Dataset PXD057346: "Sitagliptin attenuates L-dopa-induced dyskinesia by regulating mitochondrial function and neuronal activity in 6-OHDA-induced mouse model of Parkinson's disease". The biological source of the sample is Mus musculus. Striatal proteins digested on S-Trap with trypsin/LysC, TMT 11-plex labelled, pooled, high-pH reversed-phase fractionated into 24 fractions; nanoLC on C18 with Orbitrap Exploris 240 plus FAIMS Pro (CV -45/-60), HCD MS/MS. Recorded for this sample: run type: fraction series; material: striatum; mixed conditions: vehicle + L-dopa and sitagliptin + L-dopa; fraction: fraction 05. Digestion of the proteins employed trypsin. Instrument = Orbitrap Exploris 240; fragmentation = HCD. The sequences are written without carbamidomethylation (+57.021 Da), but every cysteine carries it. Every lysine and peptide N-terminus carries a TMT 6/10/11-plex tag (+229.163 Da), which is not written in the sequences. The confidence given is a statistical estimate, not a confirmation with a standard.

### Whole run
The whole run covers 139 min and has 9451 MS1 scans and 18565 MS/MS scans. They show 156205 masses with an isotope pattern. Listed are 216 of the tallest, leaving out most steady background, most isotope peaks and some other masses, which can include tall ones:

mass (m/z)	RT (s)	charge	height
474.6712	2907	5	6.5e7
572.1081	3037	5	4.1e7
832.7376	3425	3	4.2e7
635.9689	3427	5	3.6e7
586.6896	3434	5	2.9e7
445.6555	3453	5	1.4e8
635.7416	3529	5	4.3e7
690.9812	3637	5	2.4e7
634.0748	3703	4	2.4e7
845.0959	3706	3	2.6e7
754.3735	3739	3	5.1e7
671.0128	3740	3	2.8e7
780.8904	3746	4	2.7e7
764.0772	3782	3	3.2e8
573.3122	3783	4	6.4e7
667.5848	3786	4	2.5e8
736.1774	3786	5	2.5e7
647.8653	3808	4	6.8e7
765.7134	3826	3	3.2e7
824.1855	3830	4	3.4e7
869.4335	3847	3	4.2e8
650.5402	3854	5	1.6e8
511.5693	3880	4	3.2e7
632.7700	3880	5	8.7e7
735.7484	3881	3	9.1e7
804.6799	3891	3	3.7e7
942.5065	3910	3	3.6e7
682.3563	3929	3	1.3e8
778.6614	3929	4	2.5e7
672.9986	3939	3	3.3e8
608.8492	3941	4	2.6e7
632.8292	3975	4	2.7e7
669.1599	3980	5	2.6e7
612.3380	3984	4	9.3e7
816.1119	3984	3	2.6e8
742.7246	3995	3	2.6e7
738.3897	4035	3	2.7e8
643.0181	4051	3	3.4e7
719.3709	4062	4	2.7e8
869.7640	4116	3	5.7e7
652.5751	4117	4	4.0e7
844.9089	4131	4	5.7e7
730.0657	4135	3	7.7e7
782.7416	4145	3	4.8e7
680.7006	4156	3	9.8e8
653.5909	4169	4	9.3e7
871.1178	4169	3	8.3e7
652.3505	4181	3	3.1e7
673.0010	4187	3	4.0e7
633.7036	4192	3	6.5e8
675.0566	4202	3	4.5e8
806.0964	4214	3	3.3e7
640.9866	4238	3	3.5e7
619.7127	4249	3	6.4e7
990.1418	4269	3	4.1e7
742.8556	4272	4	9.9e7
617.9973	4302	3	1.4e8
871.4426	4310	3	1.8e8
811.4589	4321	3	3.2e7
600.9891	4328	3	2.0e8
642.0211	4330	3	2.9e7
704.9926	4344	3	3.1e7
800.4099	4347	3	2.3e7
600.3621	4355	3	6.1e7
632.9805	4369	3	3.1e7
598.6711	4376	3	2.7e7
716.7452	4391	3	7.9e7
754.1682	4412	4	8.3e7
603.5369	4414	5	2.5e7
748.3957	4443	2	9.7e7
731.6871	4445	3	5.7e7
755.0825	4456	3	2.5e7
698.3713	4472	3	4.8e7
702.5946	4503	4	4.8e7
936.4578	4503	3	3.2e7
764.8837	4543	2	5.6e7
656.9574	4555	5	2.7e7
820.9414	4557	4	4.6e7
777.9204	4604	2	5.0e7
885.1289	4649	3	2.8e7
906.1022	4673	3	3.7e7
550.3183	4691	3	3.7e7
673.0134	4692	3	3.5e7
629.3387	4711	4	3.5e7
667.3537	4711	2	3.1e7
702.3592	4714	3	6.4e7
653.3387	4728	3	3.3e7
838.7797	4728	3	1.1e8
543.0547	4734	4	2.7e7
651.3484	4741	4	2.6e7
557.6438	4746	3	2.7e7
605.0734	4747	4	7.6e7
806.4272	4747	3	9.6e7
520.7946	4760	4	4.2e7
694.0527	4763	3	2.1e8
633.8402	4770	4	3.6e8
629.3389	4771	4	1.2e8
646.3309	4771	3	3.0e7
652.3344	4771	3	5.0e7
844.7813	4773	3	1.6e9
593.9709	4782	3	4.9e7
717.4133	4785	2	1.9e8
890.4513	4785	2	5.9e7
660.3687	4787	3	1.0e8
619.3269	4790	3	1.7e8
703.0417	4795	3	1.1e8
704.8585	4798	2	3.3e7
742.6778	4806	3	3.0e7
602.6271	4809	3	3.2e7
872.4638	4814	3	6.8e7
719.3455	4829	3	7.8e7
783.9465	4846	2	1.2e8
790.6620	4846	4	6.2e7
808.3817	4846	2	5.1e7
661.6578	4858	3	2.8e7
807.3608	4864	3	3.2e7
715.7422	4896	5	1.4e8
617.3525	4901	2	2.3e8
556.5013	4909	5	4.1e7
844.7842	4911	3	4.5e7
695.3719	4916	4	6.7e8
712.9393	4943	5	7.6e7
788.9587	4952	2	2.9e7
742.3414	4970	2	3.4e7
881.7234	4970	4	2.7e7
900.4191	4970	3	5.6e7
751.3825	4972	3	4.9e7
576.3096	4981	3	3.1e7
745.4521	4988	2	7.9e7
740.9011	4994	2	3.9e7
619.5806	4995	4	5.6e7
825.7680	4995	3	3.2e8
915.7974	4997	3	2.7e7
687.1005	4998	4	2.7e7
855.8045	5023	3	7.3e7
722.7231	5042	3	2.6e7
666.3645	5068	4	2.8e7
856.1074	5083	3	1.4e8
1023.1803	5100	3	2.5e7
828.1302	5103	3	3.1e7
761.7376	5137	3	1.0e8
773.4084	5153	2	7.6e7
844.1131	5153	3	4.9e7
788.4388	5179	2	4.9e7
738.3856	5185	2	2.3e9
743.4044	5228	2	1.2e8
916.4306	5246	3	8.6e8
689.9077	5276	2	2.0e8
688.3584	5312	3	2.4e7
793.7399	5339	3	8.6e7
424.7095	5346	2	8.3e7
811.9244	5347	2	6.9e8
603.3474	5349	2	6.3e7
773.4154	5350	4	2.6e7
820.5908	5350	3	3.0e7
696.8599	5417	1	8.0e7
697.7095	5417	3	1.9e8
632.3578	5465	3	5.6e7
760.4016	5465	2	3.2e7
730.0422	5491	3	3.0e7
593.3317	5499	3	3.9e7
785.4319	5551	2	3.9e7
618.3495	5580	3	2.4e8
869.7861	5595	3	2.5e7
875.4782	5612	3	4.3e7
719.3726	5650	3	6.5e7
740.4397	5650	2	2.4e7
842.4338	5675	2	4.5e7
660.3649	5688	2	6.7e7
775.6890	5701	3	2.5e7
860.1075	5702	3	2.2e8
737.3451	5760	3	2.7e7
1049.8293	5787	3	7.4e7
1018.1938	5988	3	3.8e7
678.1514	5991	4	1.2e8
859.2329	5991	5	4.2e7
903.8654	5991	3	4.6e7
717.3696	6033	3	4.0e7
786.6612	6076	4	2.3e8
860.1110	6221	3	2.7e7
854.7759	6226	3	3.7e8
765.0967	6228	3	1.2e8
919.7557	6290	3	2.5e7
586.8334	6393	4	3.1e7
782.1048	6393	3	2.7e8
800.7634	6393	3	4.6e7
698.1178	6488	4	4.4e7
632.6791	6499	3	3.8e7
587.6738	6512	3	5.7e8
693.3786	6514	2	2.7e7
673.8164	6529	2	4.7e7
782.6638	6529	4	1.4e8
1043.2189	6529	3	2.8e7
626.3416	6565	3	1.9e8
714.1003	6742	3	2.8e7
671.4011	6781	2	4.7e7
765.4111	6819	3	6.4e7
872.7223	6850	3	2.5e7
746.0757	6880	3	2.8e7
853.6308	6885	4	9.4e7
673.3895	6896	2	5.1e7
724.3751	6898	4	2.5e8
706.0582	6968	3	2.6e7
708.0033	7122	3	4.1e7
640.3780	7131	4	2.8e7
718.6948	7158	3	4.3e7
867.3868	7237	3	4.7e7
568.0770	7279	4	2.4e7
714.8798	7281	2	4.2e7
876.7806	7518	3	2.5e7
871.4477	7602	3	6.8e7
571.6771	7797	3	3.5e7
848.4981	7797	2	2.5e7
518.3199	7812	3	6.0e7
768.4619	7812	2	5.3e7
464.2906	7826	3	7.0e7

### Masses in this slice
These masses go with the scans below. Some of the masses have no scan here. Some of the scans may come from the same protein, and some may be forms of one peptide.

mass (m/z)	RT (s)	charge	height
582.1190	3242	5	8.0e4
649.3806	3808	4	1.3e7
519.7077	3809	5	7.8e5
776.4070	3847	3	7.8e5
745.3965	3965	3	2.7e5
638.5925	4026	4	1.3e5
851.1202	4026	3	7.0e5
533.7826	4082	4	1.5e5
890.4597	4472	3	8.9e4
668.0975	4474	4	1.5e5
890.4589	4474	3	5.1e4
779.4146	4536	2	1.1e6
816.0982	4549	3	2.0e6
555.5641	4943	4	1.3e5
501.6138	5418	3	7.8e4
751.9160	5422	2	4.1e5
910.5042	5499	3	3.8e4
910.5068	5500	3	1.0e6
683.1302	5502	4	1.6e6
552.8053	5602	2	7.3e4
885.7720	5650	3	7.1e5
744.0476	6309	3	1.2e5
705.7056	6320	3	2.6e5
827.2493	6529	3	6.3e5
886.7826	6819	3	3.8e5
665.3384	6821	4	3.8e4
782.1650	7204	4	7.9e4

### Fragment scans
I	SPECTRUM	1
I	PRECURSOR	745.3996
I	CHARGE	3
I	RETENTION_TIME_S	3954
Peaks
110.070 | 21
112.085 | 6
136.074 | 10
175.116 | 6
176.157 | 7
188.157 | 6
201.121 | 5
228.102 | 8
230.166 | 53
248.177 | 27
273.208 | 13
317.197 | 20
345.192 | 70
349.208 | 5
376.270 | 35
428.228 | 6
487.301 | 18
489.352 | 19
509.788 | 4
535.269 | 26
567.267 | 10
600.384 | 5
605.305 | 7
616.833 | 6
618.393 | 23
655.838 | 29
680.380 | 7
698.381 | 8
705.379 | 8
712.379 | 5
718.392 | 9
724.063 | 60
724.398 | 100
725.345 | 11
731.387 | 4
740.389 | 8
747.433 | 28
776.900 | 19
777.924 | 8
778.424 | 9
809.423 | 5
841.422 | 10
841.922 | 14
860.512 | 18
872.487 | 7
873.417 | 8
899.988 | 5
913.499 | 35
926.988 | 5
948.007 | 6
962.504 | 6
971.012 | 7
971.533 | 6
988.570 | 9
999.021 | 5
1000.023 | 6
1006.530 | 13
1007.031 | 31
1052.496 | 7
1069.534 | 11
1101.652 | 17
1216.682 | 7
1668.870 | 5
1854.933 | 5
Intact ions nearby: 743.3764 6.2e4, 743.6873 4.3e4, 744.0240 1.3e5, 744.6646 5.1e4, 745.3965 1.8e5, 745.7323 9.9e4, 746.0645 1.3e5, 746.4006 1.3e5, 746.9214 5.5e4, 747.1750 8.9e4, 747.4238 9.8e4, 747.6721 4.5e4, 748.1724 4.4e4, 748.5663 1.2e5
Labelled peaks: y1 at 376.270 | y2 at 489.352 | y3 at 618.393 | y4 at 747.433 | y5 at 860.512 | y6 at 988.570 | y7 at 1101.652 | y8 at 1216.682 | b1 at 345.192 | b3 at 605.305 | b7++ at 567.267 | b12++ at 873.417 | y3-H2O at 600.384 | b2-CH4SO at 428.228 | b7-CH4SO at 1069.534 | a1 at 317.197 | prec-CH4SO+++ at 724.063 | R-NH3 immonium at 112.085 | tag ion at 230.166 | prec-CH4SO+++ isotope at 724.398
Putative peptide: N[+0.9840]M[+15.9949]IREQDLQLEELK, probability 99%
Source protein: General vesicular transport factor p115 (Uso1, Q9Z1Z0)

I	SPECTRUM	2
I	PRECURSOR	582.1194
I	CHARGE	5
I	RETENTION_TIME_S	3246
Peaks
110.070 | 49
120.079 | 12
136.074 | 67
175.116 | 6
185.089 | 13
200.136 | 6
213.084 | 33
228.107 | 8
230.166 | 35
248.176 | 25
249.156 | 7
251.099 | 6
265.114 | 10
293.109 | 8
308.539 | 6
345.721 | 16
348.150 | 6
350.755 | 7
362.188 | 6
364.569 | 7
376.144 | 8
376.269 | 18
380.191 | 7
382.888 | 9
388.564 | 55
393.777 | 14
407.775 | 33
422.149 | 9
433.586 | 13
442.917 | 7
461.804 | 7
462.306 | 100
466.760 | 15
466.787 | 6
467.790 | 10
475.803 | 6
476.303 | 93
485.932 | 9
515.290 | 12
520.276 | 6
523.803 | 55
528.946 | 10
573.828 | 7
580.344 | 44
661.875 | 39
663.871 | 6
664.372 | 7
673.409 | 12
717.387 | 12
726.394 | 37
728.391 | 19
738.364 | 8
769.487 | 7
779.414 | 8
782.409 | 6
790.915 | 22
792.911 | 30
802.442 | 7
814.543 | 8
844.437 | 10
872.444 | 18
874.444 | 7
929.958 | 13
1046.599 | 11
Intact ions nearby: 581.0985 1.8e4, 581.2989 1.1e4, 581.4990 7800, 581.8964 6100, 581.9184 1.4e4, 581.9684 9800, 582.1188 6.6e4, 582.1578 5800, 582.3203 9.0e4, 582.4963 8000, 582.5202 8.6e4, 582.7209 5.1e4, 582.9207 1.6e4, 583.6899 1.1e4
Labelled peaks: y1 at 376.269 | y4++ at 345.721 | y6++ at 466.787 | y7 at 1046.599 | y7++ at 523.803 | y8++ at 580.344 | y9++ at 661.875 | y10++ at 726.394 | y11++ at 790.915 | y12++ at 872.444 | y13++ at 929.958 | b2++ at 350.755 | b3 at 814.543 | b3++ at 407.775 | b4++ at 476.303 | b6+++ at 388.564 | b7++ at 663.871 | b7+++ at 442.917 | b8++ at 728.391 | b8+++ at 485.932 | b9++ at 792.911 | b9+++ at 528.946 | b10++ at 874.444 | b17+++ at 844.437 | y4-NH3 at 673.409 | y5-NH3 at 802.442 | y7-NH3++ at 515.290 | y10-H2O++ at 717.387 | y11-NH3++ at 782.409 | b4-NH3++ at 467.790 | b6-NH3++ at 573.828 | internal-PD-CO at 185.089 | internal-PD at 213.084 | internal-YE-CO at 265.114 | internal-YE at 293.109 | internal-PDY at 376.144 | internal-YEE at 422.149 | H immonium at 110.070 | Y immonium at 136.074 | tag ion at 230.166 | b7++ isotope at 664.372
Putative peptide: LKNHPDYEEYINLEGTRK, probability 99%
Source protein: Rho GTPase-activating protein 5 (Arhgap5, P97393)

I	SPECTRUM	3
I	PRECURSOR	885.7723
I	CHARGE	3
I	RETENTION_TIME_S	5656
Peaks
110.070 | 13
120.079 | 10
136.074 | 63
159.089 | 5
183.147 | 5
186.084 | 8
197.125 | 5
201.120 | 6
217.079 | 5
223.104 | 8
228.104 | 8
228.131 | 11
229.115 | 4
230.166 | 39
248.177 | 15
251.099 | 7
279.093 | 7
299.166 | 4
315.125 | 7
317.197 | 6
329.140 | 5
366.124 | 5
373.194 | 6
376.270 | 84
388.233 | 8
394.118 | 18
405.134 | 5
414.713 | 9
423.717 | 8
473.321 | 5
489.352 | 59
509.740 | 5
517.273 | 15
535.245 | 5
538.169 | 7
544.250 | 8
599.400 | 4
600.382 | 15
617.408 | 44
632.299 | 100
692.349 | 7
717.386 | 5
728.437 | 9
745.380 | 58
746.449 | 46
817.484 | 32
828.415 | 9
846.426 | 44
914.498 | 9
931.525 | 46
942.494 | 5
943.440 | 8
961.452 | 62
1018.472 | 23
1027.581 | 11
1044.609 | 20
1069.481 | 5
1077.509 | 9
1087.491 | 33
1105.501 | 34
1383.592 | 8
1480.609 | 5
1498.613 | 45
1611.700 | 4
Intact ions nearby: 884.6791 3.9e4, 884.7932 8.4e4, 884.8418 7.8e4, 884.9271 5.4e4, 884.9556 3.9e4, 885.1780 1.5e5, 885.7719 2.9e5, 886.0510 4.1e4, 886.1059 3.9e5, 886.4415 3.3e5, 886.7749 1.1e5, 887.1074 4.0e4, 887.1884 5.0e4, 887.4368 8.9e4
Labelled peaks: y1 at 376.270 | y2 at 489.352 | y3 at 617.408 | y4 at 746.449 | y5 at 817.484 | y6 at 931.525 | y7 at 1044.609 | b1 at 317.197 | b2 at 388.233 | b3 at 517.273 | b4 at 632.299 | b5 at 745.380 | b6 at 846.426 | b7 at 961.452 | b8 at 1018.472 | b9 at 1105.501 | b11 at 1383.592 | b12 at 1498.613 | b13 at 1611.700 | y3-H2O at 599.400 | y3-NH3 at 600.382 | y4-H2O at 728.437 | y6-NH3 at 914.498 | y7-NH3 at 1027.581 | b6-H2O at 828.415 | b7-H2O at 943.440 | b9-H2O at 1087.491 | b12-H2O at 1480.609 | a5 at 717.386 | a9 at 1077.509 | internal-NA at 186.084 | internal-DL-CO at 201.120 | internal-TD at 217.079 | internal-SY-CO at 223.104 | internal-LN at 228.131 | internal-DL at 229.115 | internal-SY at 251.099 | internal-YD at 279.093 | internal-LNA at 299.166 | internal-NAE at 315.125 | internal-AEQ at 329.140 | internal-SYD at 366.124 | internal-YDD at 394.118 | Y immonium at 136.074 | tag ion at 230.166
Putative peptide: SAEDLTDGSYDDILNAEQLK, probability 99%
Source protein: Armadillo repeat-containing protein 10 (Armc10, Q9D0L7)

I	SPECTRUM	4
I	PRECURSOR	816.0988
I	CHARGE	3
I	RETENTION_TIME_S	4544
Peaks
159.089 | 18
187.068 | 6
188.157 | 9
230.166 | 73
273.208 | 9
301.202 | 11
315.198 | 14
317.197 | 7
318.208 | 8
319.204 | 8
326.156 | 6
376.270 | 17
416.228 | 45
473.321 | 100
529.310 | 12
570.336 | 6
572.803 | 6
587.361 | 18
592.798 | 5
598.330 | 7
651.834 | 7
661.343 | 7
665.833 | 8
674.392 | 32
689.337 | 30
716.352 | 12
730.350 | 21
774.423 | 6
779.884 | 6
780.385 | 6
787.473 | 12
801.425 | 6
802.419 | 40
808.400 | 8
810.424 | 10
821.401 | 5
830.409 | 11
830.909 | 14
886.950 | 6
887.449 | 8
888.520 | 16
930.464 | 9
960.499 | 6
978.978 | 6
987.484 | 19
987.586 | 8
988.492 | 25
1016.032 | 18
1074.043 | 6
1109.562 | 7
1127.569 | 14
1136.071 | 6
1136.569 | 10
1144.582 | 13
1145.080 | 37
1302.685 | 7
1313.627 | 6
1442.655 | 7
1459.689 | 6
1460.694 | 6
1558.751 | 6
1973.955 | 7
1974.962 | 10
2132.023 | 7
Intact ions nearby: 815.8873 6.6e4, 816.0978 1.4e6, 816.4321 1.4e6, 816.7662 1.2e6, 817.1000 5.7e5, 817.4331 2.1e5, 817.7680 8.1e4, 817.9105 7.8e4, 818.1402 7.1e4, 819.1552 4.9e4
Labelled peaks: y1 at 376.270 | y2 at 473.321 | y3 at 587.361 | y4 at 674.392 | y5 at 787.473 | y6 at 888.520 | y7 at 987.586 | y10 at 1302.685 | y15++ at 1016.032 | b1 at 301.202 | b2 at 416.228 | b3 at 529.310 | b4 at 689.337 | b5 at 802.419 | b6 at 988.492 | b7++ at 572.803 | b9++ at 665.833 | b10 at 1459.689 | b10++ at 730.350 | b11 at 1558.751 | b11++ at 779.884 | b12++ at 830.409 | b13++ at 886.950 | b14++ at 930.464 | b15 at 1973.955 | b15++ at 987.484 | y3-NH3 at 570.336 | b7-NH3 at 1127.569 | b8-NH3++ at 592.798 | b9-NH3 at 1313.627 | b12-H2O++ at 821.401 | b15-NH3++ at 978.978 | a1 at 273.208 | a4 at 661.343 | a5 at 774.423 | a6 at 960.499 | prec-NH3+++ at 810.424 | internal-GE at 187.068 | W immonium at 159.089 | tag ion at 230.166 | b11++ isotope at 780.385 | b12++ isotope at 830.909 | b13++ isotope at 887.449 | b10 isotope at 1460.694 | b15 isotope at 1974.962
Putative peptide: ADLCLWRGEEVTLSNPK, probability 99%
Source protein: E3 ubiquitin-protein ligase TRIP12 (Trip12, G5E870)

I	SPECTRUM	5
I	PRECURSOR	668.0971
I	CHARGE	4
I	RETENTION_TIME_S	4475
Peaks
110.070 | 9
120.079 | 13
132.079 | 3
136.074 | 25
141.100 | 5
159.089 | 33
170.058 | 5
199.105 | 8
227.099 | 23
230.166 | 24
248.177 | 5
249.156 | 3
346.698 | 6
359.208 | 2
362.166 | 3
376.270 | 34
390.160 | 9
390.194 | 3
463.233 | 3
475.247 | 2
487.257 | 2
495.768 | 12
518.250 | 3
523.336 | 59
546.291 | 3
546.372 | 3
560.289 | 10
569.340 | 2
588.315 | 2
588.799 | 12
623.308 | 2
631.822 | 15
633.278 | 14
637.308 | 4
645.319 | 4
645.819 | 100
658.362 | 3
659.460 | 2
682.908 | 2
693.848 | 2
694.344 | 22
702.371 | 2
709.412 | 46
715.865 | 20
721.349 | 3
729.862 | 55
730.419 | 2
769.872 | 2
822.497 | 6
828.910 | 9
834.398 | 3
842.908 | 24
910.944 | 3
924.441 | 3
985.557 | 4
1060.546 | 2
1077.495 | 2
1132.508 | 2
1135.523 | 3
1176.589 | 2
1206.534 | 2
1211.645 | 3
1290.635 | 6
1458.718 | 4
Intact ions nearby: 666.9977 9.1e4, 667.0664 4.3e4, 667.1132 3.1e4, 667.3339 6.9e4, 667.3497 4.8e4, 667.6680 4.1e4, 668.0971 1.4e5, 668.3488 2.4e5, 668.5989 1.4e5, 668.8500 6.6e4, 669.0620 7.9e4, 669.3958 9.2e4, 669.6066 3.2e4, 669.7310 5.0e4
Labelled peaks: y1 at 376.270 | y2 at 523.336 | y3 at 709.412 | y4 at 822.497 | y5 at 985.557 | y7 at 1211.645 | b1 at 390.194 | b2 at 518.250 | b3 at 633.278 | b4++ at 495.768 | b5++ at 560.289 | b6 at 1176.589 | b6++ at 588.799 | b7 at 1290.635 | b7++ at 645.819 | b8++ at 694.344 | b9 at 1458.718 | b9++ at 729.862 | b11++ at 842.908 | b12++ at 924.441 | y3-NH3++ at 346.698 | b4-NH3++ at 487.257 | b7-NH3++ at 637.308 | b9-NH3++ at 721.349 | b10-NH3++ at 769.872 | b11-NH3++ at 834.398 | internal-PE-CO at 199.105 | internal-PE at 227.099 | internal-PEY at 390.160 | internal-KEGN at 658.362 | F immonium at 120.079 | Y immonium at 136.074 | W immonium at 159.089 | tag ion at 230.166
Putative peptide: CQDKEGNPAPEYIWFK, probability 99%
Source protein: Junctional adhesion molecule B (Jam2, Q9JI59)

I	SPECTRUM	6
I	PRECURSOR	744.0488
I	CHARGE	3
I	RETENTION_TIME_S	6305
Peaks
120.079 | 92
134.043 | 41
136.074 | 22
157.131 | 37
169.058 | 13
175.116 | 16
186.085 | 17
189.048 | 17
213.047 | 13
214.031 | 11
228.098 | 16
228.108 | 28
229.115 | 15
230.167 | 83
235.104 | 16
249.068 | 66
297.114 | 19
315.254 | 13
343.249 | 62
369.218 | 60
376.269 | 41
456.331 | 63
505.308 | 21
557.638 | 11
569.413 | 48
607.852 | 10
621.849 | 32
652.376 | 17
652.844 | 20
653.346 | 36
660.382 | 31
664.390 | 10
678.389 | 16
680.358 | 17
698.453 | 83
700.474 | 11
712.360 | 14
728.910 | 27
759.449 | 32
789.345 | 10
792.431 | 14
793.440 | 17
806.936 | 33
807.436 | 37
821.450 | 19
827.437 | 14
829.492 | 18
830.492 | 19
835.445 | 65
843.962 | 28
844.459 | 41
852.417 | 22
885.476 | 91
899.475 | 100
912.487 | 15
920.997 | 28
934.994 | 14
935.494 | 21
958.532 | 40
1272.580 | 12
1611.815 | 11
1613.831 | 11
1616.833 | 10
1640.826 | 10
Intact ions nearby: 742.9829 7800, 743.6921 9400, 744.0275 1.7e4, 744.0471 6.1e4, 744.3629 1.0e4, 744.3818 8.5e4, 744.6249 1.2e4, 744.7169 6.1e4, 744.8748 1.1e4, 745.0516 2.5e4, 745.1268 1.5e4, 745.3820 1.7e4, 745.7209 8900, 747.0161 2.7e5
Labelled peaks: y1 at 134.043 | y2 at 249.068 | b1 at 343.249 | b2 at 456.331 | b3 at 569.413 | b4 at 698.453 | b5 at 829.492 | b6 at 958.532 | b8++ at 621.849 | b9++ at 678.389 | b11++ at 806.936 | b12++ at 835.445 | b13++ at 899.475 | b14++ at 934.994 | a1 at 315.254 | tag ion at 230.167 | b11++ isotope at 807.436 | b5 isotope at 830.492 | b14++ isotope at 935.494
Putative peptide: LLIEMEQRLEQGQAIDD, probability 99%
Source protein: Creatine kinase B-type (Ckb, Q04447)

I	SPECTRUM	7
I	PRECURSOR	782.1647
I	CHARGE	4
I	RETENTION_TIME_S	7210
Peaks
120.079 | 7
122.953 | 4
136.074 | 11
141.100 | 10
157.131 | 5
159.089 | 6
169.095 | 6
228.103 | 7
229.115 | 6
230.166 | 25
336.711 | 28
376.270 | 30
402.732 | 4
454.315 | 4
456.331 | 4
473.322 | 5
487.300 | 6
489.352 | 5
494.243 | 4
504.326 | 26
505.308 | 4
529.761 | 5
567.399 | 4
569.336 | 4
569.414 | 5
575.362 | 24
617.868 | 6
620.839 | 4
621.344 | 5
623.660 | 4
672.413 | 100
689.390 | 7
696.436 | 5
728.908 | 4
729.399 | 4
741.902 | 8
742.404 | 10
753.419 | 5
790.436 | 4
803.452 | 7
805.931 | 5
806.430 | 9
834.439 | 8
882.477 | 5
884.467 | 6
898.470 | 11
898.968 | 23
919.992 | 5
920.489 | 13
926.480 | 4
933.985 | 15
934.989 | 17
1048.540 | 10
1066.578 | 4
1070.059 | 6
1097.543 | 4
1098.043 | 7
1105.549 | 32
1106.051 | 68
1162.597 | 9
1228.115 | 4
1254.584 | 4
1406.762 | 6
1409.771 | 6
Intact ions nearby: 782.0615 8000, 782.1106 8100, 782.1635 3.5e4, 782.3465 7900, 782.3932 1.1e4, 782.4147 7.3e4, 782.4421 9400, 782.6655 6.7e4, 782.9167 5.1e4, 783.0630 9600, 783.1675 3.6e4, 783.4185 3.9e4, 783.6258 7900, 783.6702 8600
Labelled peaks: y1 at 376.270 | y2 at 504.326 | y3 at 575.362 | y4 at 672.413 | y4++ at 336.711 | y5 at 803.452 | b2 at 456.331 | b3 at 569.414 | b8++ at 620.839 | b10++ at 741.902 | b11++ at 805.931 | b12++ at 834.439 | b13++ at 898.470 | b14++ at 933.985 | b17++ at 1105.549 | y2-NH3 at 487.300 | internal-PA-CO at 141.100 | internal-PA at 169.095 | internal-ID at 229.115 | tag ion at 230.166 | b8++ isotope at 621.344 | b10++ isotope at 742.404 | b11++ isotope at 806.430 | b13++ isotope at 898.968 | b17++ isotope at 1106.051
Putative peptide: LLIE[-18.0106]M[+15.9949]EQRLEQGQAIDDLMPAQK, probability 40%; or LLIEM[+15.9949]E[-18.0106]QRLEQGQAIDDLMPAQK, probability 40%; or none of these, probability 20%
The fragments leave the site open.
Source protein: Creatine kinase B-type (Ckb, Q04447)

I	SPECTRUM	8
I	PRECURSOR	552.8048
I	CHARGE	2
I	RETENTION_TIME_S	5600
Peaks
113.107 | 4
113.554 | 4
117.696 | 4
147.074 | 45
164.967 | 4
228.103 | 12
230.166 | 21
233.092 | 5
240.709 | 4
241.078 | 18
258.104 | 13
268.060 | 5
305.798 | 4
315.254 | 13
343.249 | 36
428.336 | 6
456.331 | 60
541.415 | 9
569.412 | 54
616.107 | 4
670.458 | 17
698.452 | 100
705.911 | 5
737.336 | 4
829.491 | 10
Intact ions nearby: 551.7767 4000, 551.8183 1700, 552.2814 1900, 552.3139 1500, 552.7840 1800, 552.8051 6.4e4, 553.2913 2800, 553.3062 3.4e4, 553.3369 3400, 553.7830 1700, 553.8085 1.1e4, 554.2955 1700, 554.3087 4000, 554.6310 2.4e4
Relative to scan 6, this peptide measures about 1125.53 Da lighter. Recurring here: that scan's b1, b2, b3, b4 and b5.
Labelled peaks: y1 at 147.074 | b1 at 343.249 | b2 at 456.331 | b3 at 569.412 | b4 at 698.452 | b5 at 829.491 | y2-H2O at 258.104 | a1 at 315.254 | a2 at 428.336 | a3 at 541.415 | a4 at 670.458 | tag ion at 230.166
Putative peptide: LLIEMEQ, probability 99%
Source protein: Creatine kinase B-type (Ckb, Q04447)

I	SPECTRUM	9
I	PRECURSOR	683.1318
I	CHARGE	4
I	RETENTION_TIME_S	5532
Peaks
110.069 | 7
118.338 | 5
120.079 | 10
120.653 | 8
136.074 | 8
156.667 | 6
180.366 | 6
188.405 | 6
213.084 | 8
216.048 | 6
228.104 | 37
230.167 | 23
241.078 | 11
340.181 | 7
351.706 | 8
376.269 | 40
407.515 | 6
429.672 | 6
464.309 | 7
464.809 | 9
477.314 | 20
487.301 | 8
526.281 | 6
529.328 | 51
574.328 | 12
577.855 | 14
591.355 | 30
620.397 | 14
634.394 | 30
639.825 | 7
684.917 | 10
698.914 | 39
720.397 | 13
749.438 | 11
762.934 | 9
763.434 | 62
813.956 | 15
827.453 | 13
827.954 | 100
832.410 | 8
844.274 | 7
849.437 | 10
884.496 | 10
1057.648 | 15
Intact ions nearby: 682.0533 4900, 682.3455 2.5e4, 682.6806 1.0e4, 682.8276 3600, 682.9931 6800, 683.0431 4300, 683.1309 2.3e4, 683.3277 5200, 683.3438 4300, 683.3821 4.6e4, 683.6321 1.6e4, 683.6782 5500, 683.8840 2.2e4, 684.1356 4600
Labelled peaks: y1 at 376.269 | y2 at 477.314 | y3 at 591.355 | y4 at 720.397 | y5 at 849.437 | b4++ at 464.809 | b5 at 1057.648 | b5++ at 529.328 | b6++ at 577.855 | b7++ at 634.394 | b8++ at 698.914 | b9++ at 763.434 | b10++ at 827.954 | b11++ at 884.496 | y3-NH3 at 574.328 | y5-NH3 at 832.410 | internal-LEP at 340.181 | tag ion at 230.167
Putative peptide: DLKLEPLEEEIIEENTK, probability 99%
Source protein: N-terminal EF-hand calcium-binding protein 1 (Necab1, Q8BG18)

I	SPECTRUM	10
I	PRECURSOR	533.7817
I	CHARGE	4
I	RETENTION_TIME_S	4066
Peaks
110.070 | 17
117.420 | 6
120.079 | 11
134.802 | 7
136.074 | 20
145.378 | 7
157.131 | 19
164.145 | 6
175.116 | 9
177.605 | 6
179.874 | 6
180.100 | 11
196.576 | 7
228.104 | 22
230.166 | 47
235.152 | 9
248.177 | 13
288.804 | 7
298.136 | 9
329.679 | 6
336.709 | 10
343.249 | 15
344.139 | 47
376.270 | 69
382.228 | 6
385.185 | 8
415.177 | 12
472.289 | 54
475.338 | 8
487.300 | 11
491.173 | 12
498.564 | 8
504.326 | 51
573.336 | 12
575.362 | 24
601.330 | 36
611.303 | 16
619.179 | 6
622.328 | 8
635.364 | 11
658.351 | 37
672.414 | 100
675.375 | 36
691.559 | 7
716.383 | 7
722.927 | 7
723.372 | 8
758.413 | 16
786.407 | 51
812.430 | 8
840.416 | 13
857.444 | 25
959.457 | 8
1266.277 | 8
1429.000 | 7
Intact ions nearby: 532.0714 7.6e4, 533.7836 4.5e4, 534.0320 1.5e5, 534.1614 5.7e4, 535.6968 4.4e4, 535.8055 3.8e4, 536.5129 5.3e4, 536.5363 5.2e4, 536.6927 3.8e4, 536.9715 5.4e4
Labelled peaks: y1 at 376.270 | y2 at 504.326 | y3 at 575.362 | y4 at 672.414 | y4++ at 336.709 | b1 at 343.249 | b2 at 472.289 | b3 at 601.330 | b4 at 658.351 | b5 at 786.407 | b6 at 857.444 | y2-NH3 at 487.300 | b6-NH3 at 840.416 | a3 at 573.336 | a5 at 758.413 | internal-IDD at 344.139 | internal-AIDD at 415.177 | internal-DDLM[+15.9949] at 491.173 | tag ion at 230.166
Putative peptide: LEQ[+0.9840]GQAIDDLM[+15.9949]PAQK, probability 99%
Source protein: Creatine kinase B-type (Ckb, Q04447)

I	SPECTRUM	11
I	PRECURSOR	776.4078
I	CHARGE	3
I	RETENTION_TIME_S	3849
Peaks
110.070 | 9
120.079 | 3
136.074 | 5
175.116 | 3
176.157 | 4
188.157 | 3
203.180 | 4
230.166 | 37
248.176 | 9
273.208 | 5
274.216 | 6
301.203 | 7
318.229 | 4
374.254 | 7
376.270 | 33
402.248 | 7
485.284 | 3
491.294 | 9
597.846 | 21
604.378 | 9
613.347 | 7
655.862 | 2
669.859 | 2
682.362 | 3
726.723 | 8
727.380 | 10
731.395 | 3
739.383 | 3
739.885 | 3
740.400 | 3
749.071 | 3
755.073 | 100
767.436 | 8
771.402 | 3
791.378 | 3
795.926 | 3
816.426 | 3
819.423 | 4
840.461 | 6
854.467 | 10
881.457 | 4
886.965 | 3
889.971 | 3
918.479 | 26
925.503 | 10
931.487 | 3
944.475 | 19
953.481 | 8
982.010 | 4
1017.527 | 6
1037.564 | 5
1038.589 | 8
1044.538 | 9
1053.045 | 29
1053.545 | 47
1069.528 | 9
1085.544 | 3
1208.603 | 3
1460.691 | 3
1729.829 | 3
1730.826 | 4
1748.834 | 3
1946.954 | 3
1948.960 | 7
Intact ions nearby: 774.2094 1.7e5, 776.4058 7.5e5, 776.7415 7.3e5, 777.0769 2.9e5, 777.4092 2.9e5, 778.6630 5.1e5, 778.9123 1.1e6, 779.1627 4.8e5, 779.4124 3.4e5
Labelled peaks: y1 at 376.270 | y2 at 491.294 | y3 at 604.378 | y4 at 767.436 | y5 at 854.467 | y6 at 925.503 | y7 at 1038.589 | y8++ at 597.846 | y13++ at 889.971 | b1 at 301.203 | b2 at 402.248 | b5 at 791.378 | y13-NH3++ at 881.457 | b3-CH4SO at 485.284 | b5-CH4SO at 727.380 | b6-CH4SO at 840.461 | b8-CH4SO at 1069.528 | a1 at 273.208 | a2 at 374.254 | prec-CH4SO+++ at 755.073 | Y immonium at 136.074 | tag ion at 230.166
Putative peptide: ATM[+15.9949]QNLNDRLASYLDK, probability 99%
Source protein: Keratin, type I cytoskeletal 17 (Krt17, Q9QWL7) (or a close relative), a common contaminant

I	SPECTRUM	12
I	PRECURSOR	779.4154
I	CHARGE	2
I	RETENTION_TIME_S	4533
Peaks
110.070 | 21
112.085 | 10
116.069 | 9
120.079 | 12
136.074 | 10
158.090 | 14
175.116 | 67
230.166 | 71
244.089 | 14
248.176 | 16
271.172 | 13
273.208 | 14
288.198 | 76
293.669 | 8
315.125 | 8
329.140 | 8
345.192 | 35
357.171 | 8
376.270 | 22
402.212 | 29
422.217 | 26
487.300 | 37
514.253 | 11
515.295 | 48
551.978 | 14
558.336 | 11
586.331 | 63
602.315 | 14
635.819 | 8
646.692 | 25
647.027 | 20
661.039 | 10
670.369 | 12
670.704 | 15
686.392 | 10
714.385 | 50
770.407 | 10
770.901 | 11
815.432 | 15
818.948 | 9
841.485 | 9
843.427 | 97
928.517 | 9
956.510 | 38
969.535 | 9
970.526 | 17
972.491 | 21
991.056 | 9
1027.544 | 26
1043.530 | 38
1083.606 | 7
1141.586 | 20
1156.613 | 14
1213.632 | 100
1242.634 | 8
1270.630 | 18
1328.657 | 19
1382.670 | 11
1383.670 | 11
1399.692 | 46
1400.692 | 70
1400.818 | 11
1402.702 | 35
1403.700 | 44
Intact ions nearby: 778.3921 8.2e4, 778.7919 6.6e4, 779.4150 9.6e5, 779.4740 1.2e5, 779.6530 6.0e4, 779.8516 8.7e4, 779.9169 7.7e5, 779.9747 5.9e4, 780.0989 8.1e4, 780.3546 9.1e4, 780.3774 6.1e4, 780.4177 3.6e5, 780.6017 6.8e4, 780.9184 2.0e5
Labelled peaks: y1 at 175.116 | y2 at 288.198 | y5 at 602.315 | y8 at 972.491 | y9 at 1043.530 | y10 at 1156.613 | y11 at 1213.632 | b1 at 345.192 | b2 at 402.212 | b3 at 515.295 | b4 at 586.331 | b5 at 714.385 | b6 at 843.427 | b7 at 956.510 | b8 at 1027.544 | b9 at 1141.586 | b10 at 1270.630 | y1-NH3 at 158.090 | y2-NH3 at 271.172 | y4-NH3 at 514.253 | a3 at 487.300 | a4 at 558.336 | a5 at 686.392 | a6 at 815.432 | a7 at 928.517 | a10 at 1242.634 | prec-H2O++ at 770.407 | prec-NH3++ at 770.901 | internal-NE at 244.089 | internal-ANE at 315.125 | internal-AQE at 329.140 | internal-NEI at 357.171 | R-NH3 immonium at 112.085 | tag ion at 230.166
Putative peptide: DGLAQELANEIR, probability 99%
Source protein: Rho GTPase-activating protein 5 (Arhgap5, P97393)

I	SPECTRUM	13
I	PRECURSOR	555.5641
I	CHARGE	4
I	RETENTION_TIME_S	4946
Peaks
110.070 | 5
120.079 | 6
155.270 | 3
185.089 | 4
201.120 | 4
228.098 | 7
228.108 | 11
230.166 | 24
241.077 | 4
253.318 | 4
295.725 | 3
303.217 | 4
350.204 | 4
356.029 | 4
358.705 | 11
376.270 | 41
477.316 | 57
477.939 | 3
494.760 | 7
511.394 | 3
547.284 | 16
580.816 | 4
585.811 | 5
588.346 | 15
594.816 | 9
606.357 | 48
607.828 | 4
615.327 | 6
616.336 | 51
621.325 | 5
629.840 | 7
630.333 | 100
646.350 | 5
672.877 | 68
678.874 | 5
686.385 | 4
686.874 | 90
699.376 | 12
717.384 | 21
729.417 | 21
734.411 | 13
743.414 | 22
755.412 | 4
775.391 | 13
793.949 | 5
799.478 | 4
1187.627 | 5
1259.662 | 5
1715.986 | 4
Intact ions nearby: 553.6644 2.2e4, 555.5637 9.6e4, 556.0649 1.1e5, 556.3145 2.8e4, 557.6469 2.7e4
Labelled peaks: y1 at 376.270 | y2 at 477.316 | y3 at 606.357 | y4 at 734.411 | b3 at 547.284 | b4 at 646.350 | b5 at 775.391 | b7++ at 494.760 | b9++ at 594.816 | b10 at 1259.662 | b10++ at 630.333 | b11++ at 686.874 | b12++ at 743.414 | y3-H2O at 588.346 | y4-NH3 at 717.384 | y4-H2O++ at 358.705 | b9-H2O++ at 585.811 | b10-H2O++ at 621.325 | a1 at 303.217 | internal-LS at 201.120 | tag ion at 230.166
Putative peptide: TTDVEGRLSALLQETK, probability 99%
Source protein: General vesicular transport factor p115 (Uso1, Q9Z1Z0)

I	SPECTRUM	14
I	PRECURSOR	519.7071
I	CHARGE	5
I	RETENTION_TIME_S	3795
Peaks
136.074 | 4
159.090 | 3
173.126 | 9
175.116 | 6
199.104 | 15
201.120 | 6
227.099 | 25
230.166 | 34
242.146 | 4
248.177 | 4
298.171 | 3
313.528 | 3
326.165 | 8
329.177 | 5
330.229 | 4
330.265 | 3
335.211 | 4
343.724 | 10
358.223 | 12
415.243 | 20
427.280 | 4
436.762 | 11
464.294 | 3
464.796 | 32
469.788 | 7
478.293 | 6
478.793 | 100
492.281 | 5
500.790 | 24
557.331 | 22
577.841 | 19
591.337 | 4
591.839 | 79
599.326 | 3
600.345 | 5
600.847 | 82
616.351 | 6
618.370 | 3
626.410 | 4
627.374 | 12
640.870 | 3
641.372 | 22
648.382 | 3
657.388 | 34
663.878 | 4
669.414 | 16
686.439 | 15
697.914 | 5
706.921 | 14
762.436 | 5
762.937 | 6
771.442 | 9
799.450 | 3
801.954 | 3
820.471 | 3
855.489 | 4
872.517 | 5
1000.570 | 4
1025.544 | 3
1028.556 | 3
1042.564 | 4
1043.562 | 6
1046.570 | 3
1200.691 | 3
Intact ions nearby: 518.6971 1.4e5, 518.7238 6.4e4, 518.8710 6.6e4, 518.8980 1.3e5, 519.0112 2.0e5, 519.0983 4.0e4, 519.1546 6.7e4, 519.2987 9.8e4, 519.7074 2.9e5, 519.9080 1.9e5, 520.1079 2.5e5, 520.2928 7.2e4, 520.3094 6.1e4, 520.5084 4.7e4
Labelled peaks: y1 at 175.116 | y4 at 686.439 | y4++ at 343.724 | y5 at 872.517 | y5++ at 436.762 | y6 at 1000.570 | y6++ at 500.790 | y7++ at 557.331 | y8 at 1200.691 | y8++ at 600.847 | y9++ at 657.388 | y10++ at 706.921 | y11++ at 771.442 | b1 at 358.223 | b2 at 415.243 | b4 at 599.326 | b5++ at 478.793 | b7++ at 591.839 | b8++ at 641.372 | b9++ at 697.914 | y4-NH3 at 669.414 | y4-NH3++ at 335.211 | y5-NH3 at 855.489 | y6-NH3++ at 492.281 | y9-H2O++ at 648.382 | y11-H2O++ at 762.436 | b5-H2O++ at 469.788 | a1 at 330.229 | internal-LS-CO at 173.126 | internal-PE-CO at 199.104 | internal-LS at 201.120 | internal-PE at 227.099 | internal-IQ at 242.146 | internal-PEV at 326.165 | internal-SIQ at 329.177 | W immonium at 159.090 | tag ion at 230.166 | y11-H2O++ isotope at 762.937
Putative peptide: QGPSKPEVLSIQWPGKR, probability 99%
Source protein: N-terminal EF-hand calcium-binding protein 1 (Necab1, Q8BG18)

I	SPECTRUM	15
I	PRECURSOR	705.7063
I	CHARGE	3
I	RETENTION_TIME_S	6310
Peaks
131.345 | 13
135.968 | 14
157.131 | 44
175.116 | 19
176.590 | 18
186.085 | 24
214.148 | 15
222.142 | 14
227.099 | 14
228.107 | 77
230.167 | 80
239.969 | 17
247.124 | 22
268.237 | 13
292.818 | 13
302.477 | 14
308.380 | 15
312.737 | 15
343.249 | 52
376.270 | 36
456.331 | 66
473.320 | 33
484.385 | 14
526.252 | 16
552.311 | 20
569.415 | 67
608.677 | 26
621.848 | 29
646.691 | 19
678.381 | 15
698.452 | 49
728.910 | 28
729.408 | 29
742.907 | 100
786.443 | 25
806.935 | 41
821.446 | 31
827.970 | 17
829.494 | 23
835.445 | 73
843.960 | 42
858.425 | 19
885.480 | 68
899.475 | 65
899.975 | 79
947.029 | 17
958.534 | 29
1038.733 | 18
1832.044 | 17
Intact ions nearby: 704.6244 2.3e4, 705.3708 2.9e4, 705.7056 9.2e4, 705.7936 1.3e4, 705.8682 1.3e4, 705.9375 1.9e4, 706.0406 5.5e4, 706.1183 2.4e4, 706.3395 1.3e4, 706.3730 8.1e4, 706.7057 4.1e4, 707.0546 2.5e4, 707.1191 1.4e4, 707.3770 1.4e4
Relative to scan 6, the neutral mass is about 115.03 Da lighter. Recurring here: scan 6's b4, b5, b6, b8++, b9++, b11++, b12++ and b13++.
Labelled peaks: y2 at 247.124 | b1 at 343.249 | b2 at 456.331 | b3 at 569.415 | b4 at 698.452 | b5 at 829.494 | b6 at 958.534 | b8++ at 621.848 | b9++ at 678.381 | b10++ at 742.907 | b11++ at 806.935 | b12++ at 835.445 | b13++ at 899.475 | tag ion at 230.167 | b13++ isotope at 899.975
Putative peptide: LLIEMEQRLEQGQAID, probability 99%
Source protein: Creatine kinase B-type (Ckb, Q04447)

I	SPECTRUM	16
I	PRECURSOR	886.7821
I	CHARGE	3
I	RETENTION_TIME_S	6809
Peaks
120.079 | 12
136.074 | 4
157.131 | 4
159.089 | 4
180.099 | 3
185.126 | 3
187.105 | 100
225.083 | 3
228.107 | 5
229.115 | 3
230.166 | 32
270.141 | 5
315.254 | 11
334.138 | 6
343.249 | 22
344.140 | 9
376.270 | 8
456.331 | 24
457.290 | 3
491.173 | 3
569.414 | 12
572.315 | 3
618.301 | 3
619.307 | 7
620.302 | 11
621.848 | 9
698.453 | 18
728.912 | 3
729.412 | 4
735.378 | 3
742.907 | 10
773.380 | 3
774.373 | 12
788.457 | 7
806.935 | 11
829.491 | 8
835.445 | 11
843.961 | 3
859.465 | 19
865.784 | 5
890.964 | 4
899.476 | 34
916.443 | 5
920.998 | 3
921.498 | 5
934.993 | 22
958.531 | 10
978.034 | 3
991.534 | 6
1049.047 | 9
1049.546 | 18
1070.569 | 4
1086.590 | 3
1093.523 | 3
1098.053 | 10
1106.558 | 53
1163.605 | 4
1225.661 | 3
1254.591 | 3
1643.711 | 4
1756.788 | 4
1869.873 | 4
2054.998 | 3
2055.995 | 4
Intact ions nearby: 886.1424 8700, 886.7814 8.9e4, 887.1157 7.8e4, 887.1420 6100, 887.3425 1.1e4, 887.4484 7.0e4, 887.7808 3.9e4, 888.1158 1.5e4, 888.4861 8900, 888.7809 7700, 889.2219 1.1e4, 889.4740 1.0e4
Relative to scan 6, the neutral mass is about 428.20 Da heavier. The peaks in common include that scan's b4, b5, b6, b8++, b11++, b12++, b13++ and b14++.
Labelled peaks: y2 at 187.105 | y3 at 334.138 | b1 at 343.249 | b2 at 456.331 | b3 at 569.414 | b4 at 698.453 | b5 at 829.491 | b6 at 958.531 | b7 at 1086.590 | b8++ at 621.848 | b10++ at 742.907 | b11++ at 806.935 | b12++ at 835.445 | b13++ at 899.476 | b14++ at 934.993 | b15++ at 991.534 | b16++ at 1049.047 | b17++ at 1106.558 | y3-CH4SO at 270.141 | b8-NH3 at 1225.661 | b13-NH3++ at 890.964 | b17-NH3++ at 1098.053 | a1 at 315.254 | internal-AI-CO at 157.131 | internal-AI at 185.126 | internal-ID at 229.115 | internal-IDD at 344.140 | internal-DDLM[+15.9949] at 491.173 | tag ion at 230.166 | b16++ isotope at 1049.546
Putative peptide: LLIEMEQRLEQGQAIDDLM[+15.9949]PA, probability 99%
Source protein: Creatine kinase B-type (Ckb, Q04447)

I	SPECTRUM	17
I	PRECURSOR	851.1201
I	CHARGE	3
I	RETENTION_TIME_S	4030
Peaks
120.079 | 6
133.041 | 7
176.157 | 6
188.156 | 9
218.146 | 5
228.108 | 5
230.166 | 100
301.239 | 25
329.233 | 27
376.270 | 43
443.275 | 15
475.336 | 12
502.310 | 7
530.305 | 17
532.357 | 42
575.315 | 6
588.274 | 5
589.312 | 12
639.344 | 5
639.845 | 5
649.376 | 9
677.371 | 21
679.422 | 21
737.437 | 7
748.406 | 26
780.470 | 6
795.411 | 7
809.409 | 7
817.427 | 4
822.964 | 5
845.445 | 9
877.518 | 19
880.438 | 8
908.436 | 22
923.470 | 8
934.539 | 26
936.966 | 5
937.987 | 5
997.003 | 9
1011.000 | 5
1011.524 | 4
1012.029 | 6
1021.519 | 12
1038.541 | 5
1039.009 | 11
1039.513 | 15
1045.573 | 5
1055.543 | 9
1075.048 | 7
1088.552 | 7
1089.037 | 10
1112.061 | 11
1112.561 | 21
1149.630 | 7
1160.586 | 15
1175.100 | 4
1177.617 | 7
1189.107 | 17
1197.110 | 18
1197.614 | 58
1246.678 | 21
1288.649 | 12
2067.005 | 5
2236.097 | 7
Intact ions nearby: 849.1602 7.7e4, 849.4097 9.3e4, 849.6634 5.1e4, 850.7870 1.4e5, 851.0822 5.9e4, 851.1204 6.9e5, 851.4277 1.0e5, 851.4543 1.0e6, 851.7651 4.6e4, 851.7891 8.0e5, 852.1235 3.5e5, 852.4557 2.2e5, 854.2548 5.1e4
Labelled peaks: y1 at 376.270 | y2 at 475.336 | y3 at 532.357 | y4 at 679.422 | y5 at 780.470 | y6 at 877.518 | y7 at 934.539 | y9 at 1149.630 | y9++ at 575.315 | y10 at 1246.678 | y15++ at 937.987 | y16++ at 1011.524 | y18++ at 1112.061 | b1 at 329.233 | b2 at 443.275 | b3 at 530.305 | b4 at 677.371 | b5 at 748.406 | b6 at 908.436 | b7 at 1021.519 | b8 at 1177.617 | b8++ at 589.312 | b12++ at 809.409 | b15++ at 936.966 | b17++ at 1039.009 | b18++ at 1088.552 | y8-NH3 at 1045.573 | b8-NH3 at 1160.586 | b9-NH3 at 1288.649 | a1 at 301.239 | a3 at 502.310 | a4 at 649.376 | a6 at 880.438 | prec-NH3+++ at 845.445 | F immonium at 120.079 | C(cam) immonium at 133.041 | tag ion at 230.166 | y16++ isotope at 1012.029 | b17++ isotope at 1039.513 | y18++ isotope at 1112.561
Putative peptide: VNSFACLRQPSQGPTFGVK, probability 99%
Source protein: Monofunctional C1-tetrahydrofolate synthase, mitochondrial (Mthfd1l, Q3V3R1)

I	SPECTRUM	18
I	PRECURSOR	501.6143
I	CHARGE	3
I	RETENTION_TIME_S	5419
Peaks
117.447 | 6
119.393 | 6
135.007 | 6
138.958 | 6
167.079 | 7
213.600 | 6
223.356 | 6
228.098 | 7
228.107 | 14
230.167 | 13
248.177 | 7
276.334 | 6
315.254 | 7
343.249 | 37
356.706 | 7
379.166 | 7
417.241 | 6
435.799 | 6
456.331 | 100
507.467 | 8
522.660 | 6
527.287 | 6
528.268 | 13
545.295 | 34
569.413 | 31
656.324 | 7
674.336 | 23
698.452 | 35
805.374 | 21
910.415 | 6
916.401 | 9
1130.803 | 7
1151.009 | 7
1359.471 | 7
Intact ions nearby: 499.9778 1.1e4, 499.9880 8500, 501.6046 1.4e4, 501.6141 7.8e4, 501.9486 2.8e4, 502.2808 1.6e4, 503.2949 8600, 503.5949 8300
Against scan 8, the neutral mass is about 398.23 Da heavier. Recurring here: scan 8's b1, b2, b3 and b4. Moved by the same mass: scan 8's y1 to 545.295 (y4 here).
Labelled peaks: y3 at 417.241 | y4 at 545.295 | y5 at 674.336 | y6 at 805.374 | b1 at 343.249 | b2 at 456.331 | b3 at 569.413 | b4 at 698.452 | y4-H2O at 527.287 | y4-NH3 at 528.268 | y5-H2O at 656.324 | y7-H2O at 916.401 | a1 at 315.254 | tag ion at 230.167
Putative peptide: LLIEMEQRLE, probability 99%
Source protein: Creatine kinase B-type (Ckb, Q04447)

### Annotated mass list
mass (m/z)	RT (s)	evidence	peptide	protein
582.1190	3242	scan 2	LKNHPDYEEYINLEGTRK	Arhgap5
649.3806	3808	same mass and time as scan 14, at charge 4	QGPSKPEVLSIQWPGKR	Necab1
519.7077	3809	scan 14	QGPSKPEVLSIQWPGKR	Necab1
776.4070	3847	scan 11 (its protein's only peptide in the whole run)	ATM[+15.9949]QNLNDRLASYLDK	Krt17 (or a close relative), a contaminant (rests on one peptide)
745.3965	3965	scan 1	N[+0.9840]M[+15.9949]IREQDLQLEELK	Uso1
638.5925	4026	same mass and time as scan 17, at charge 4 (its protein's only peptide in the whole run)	VNSFACLRQPSQGPTFGVK	Mthfd1l (rests on one peptide)
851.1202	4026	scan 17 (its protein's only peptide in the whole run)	VNSFACLRQPSQGPTFGVK	Mthfd1l (rests on one peptide)
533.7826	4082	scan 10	LEQ[+0.9840]GQAIDDLM[+15.9949]PAQK	Ckb
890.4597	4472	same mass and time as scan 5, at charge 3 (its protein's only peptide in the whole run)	CQDKEGNPAPEYIWFK	Jam2 (rests on one peptide)
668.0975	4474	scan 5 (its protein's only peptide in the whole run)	CQDKEGNPAPEYIWFK	Jam2 (rests on one peptide)
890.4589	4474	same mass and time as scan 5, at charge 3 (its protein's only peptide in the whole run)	CQDKEGNPAPEYIWFK	Jam2 (rests on one peptide)
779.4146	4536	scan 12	DGLAQELANEIR	Arhgap5
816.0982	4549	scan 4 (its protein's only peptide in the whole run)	ADLCLWRGEEVTLSNPK	Trip12 (rests on one peptide)
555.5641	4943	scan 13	TTDVEGRLSALLQETK	Uso1
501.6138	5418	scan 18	LLIEMEQRLE	Ckb
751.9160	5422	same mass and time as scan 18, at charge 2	LLIEMEQRLE	Ckb
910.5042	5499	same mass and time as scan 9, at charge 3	DLKLEPLEEEIIEENTK	Necab1
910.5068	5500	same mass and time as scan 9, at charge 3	DLKLEPLEEEIIEENTK	Necab1
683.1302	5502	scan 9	DLKLEPLEEEIIEENTK	Necab1
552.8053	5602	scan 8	LLIEMEQ	Ckb
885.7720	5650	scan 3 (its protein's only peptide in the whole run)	SAEDLTDGSYDDILNAEQLK	Armc10 (rests on one peptide)
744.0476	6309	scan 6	LLIEMEQRLEQGQAIDD	Ckb
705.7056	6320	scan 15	LLIEMEQRLEQGQAID	Ckb
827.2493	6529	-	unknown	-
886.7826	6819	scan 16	LLIEMEQRLEQGQAIDDLM[+15.9949]PA	Ckb
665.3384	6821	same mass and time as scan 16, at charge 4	LLIEMEQRLEQGQAIDDLM[+15.9949]PA	Ckb
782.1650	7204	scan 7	LLIE[-18.0106]M[+15.9949]EQRLEQGQAIDDLMPAQK (site uncertain)	Ckb

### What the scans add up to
- Scans 1 and 13: 2 peptides of General vesicular transport factor p115 (Uso1, Q9Z1Z0). These scans cover residues 657-670 and 843-858 of its 959 residues.
- Scans 2 and 12: 2 peptides of Rho GTPase-activating protein 5 (Arhgap5, P97393). These scans cover residues 297-314 and 604-615 of its 1503 residues.
- Scans 6, 7, 8, 10, 15, 16 and 18: 7 peptides of Creatine kinase B-type (Ckb, Q04447). These scans cover residues 359-381 of its 381 residues.
- Scans 9 and 14: 2 peptides of N-terminal EF-hand calcium-binding protein 1 (Necab1, Q8BG18). These scans cover residues 166-182 and 232-248 of its 352 residues.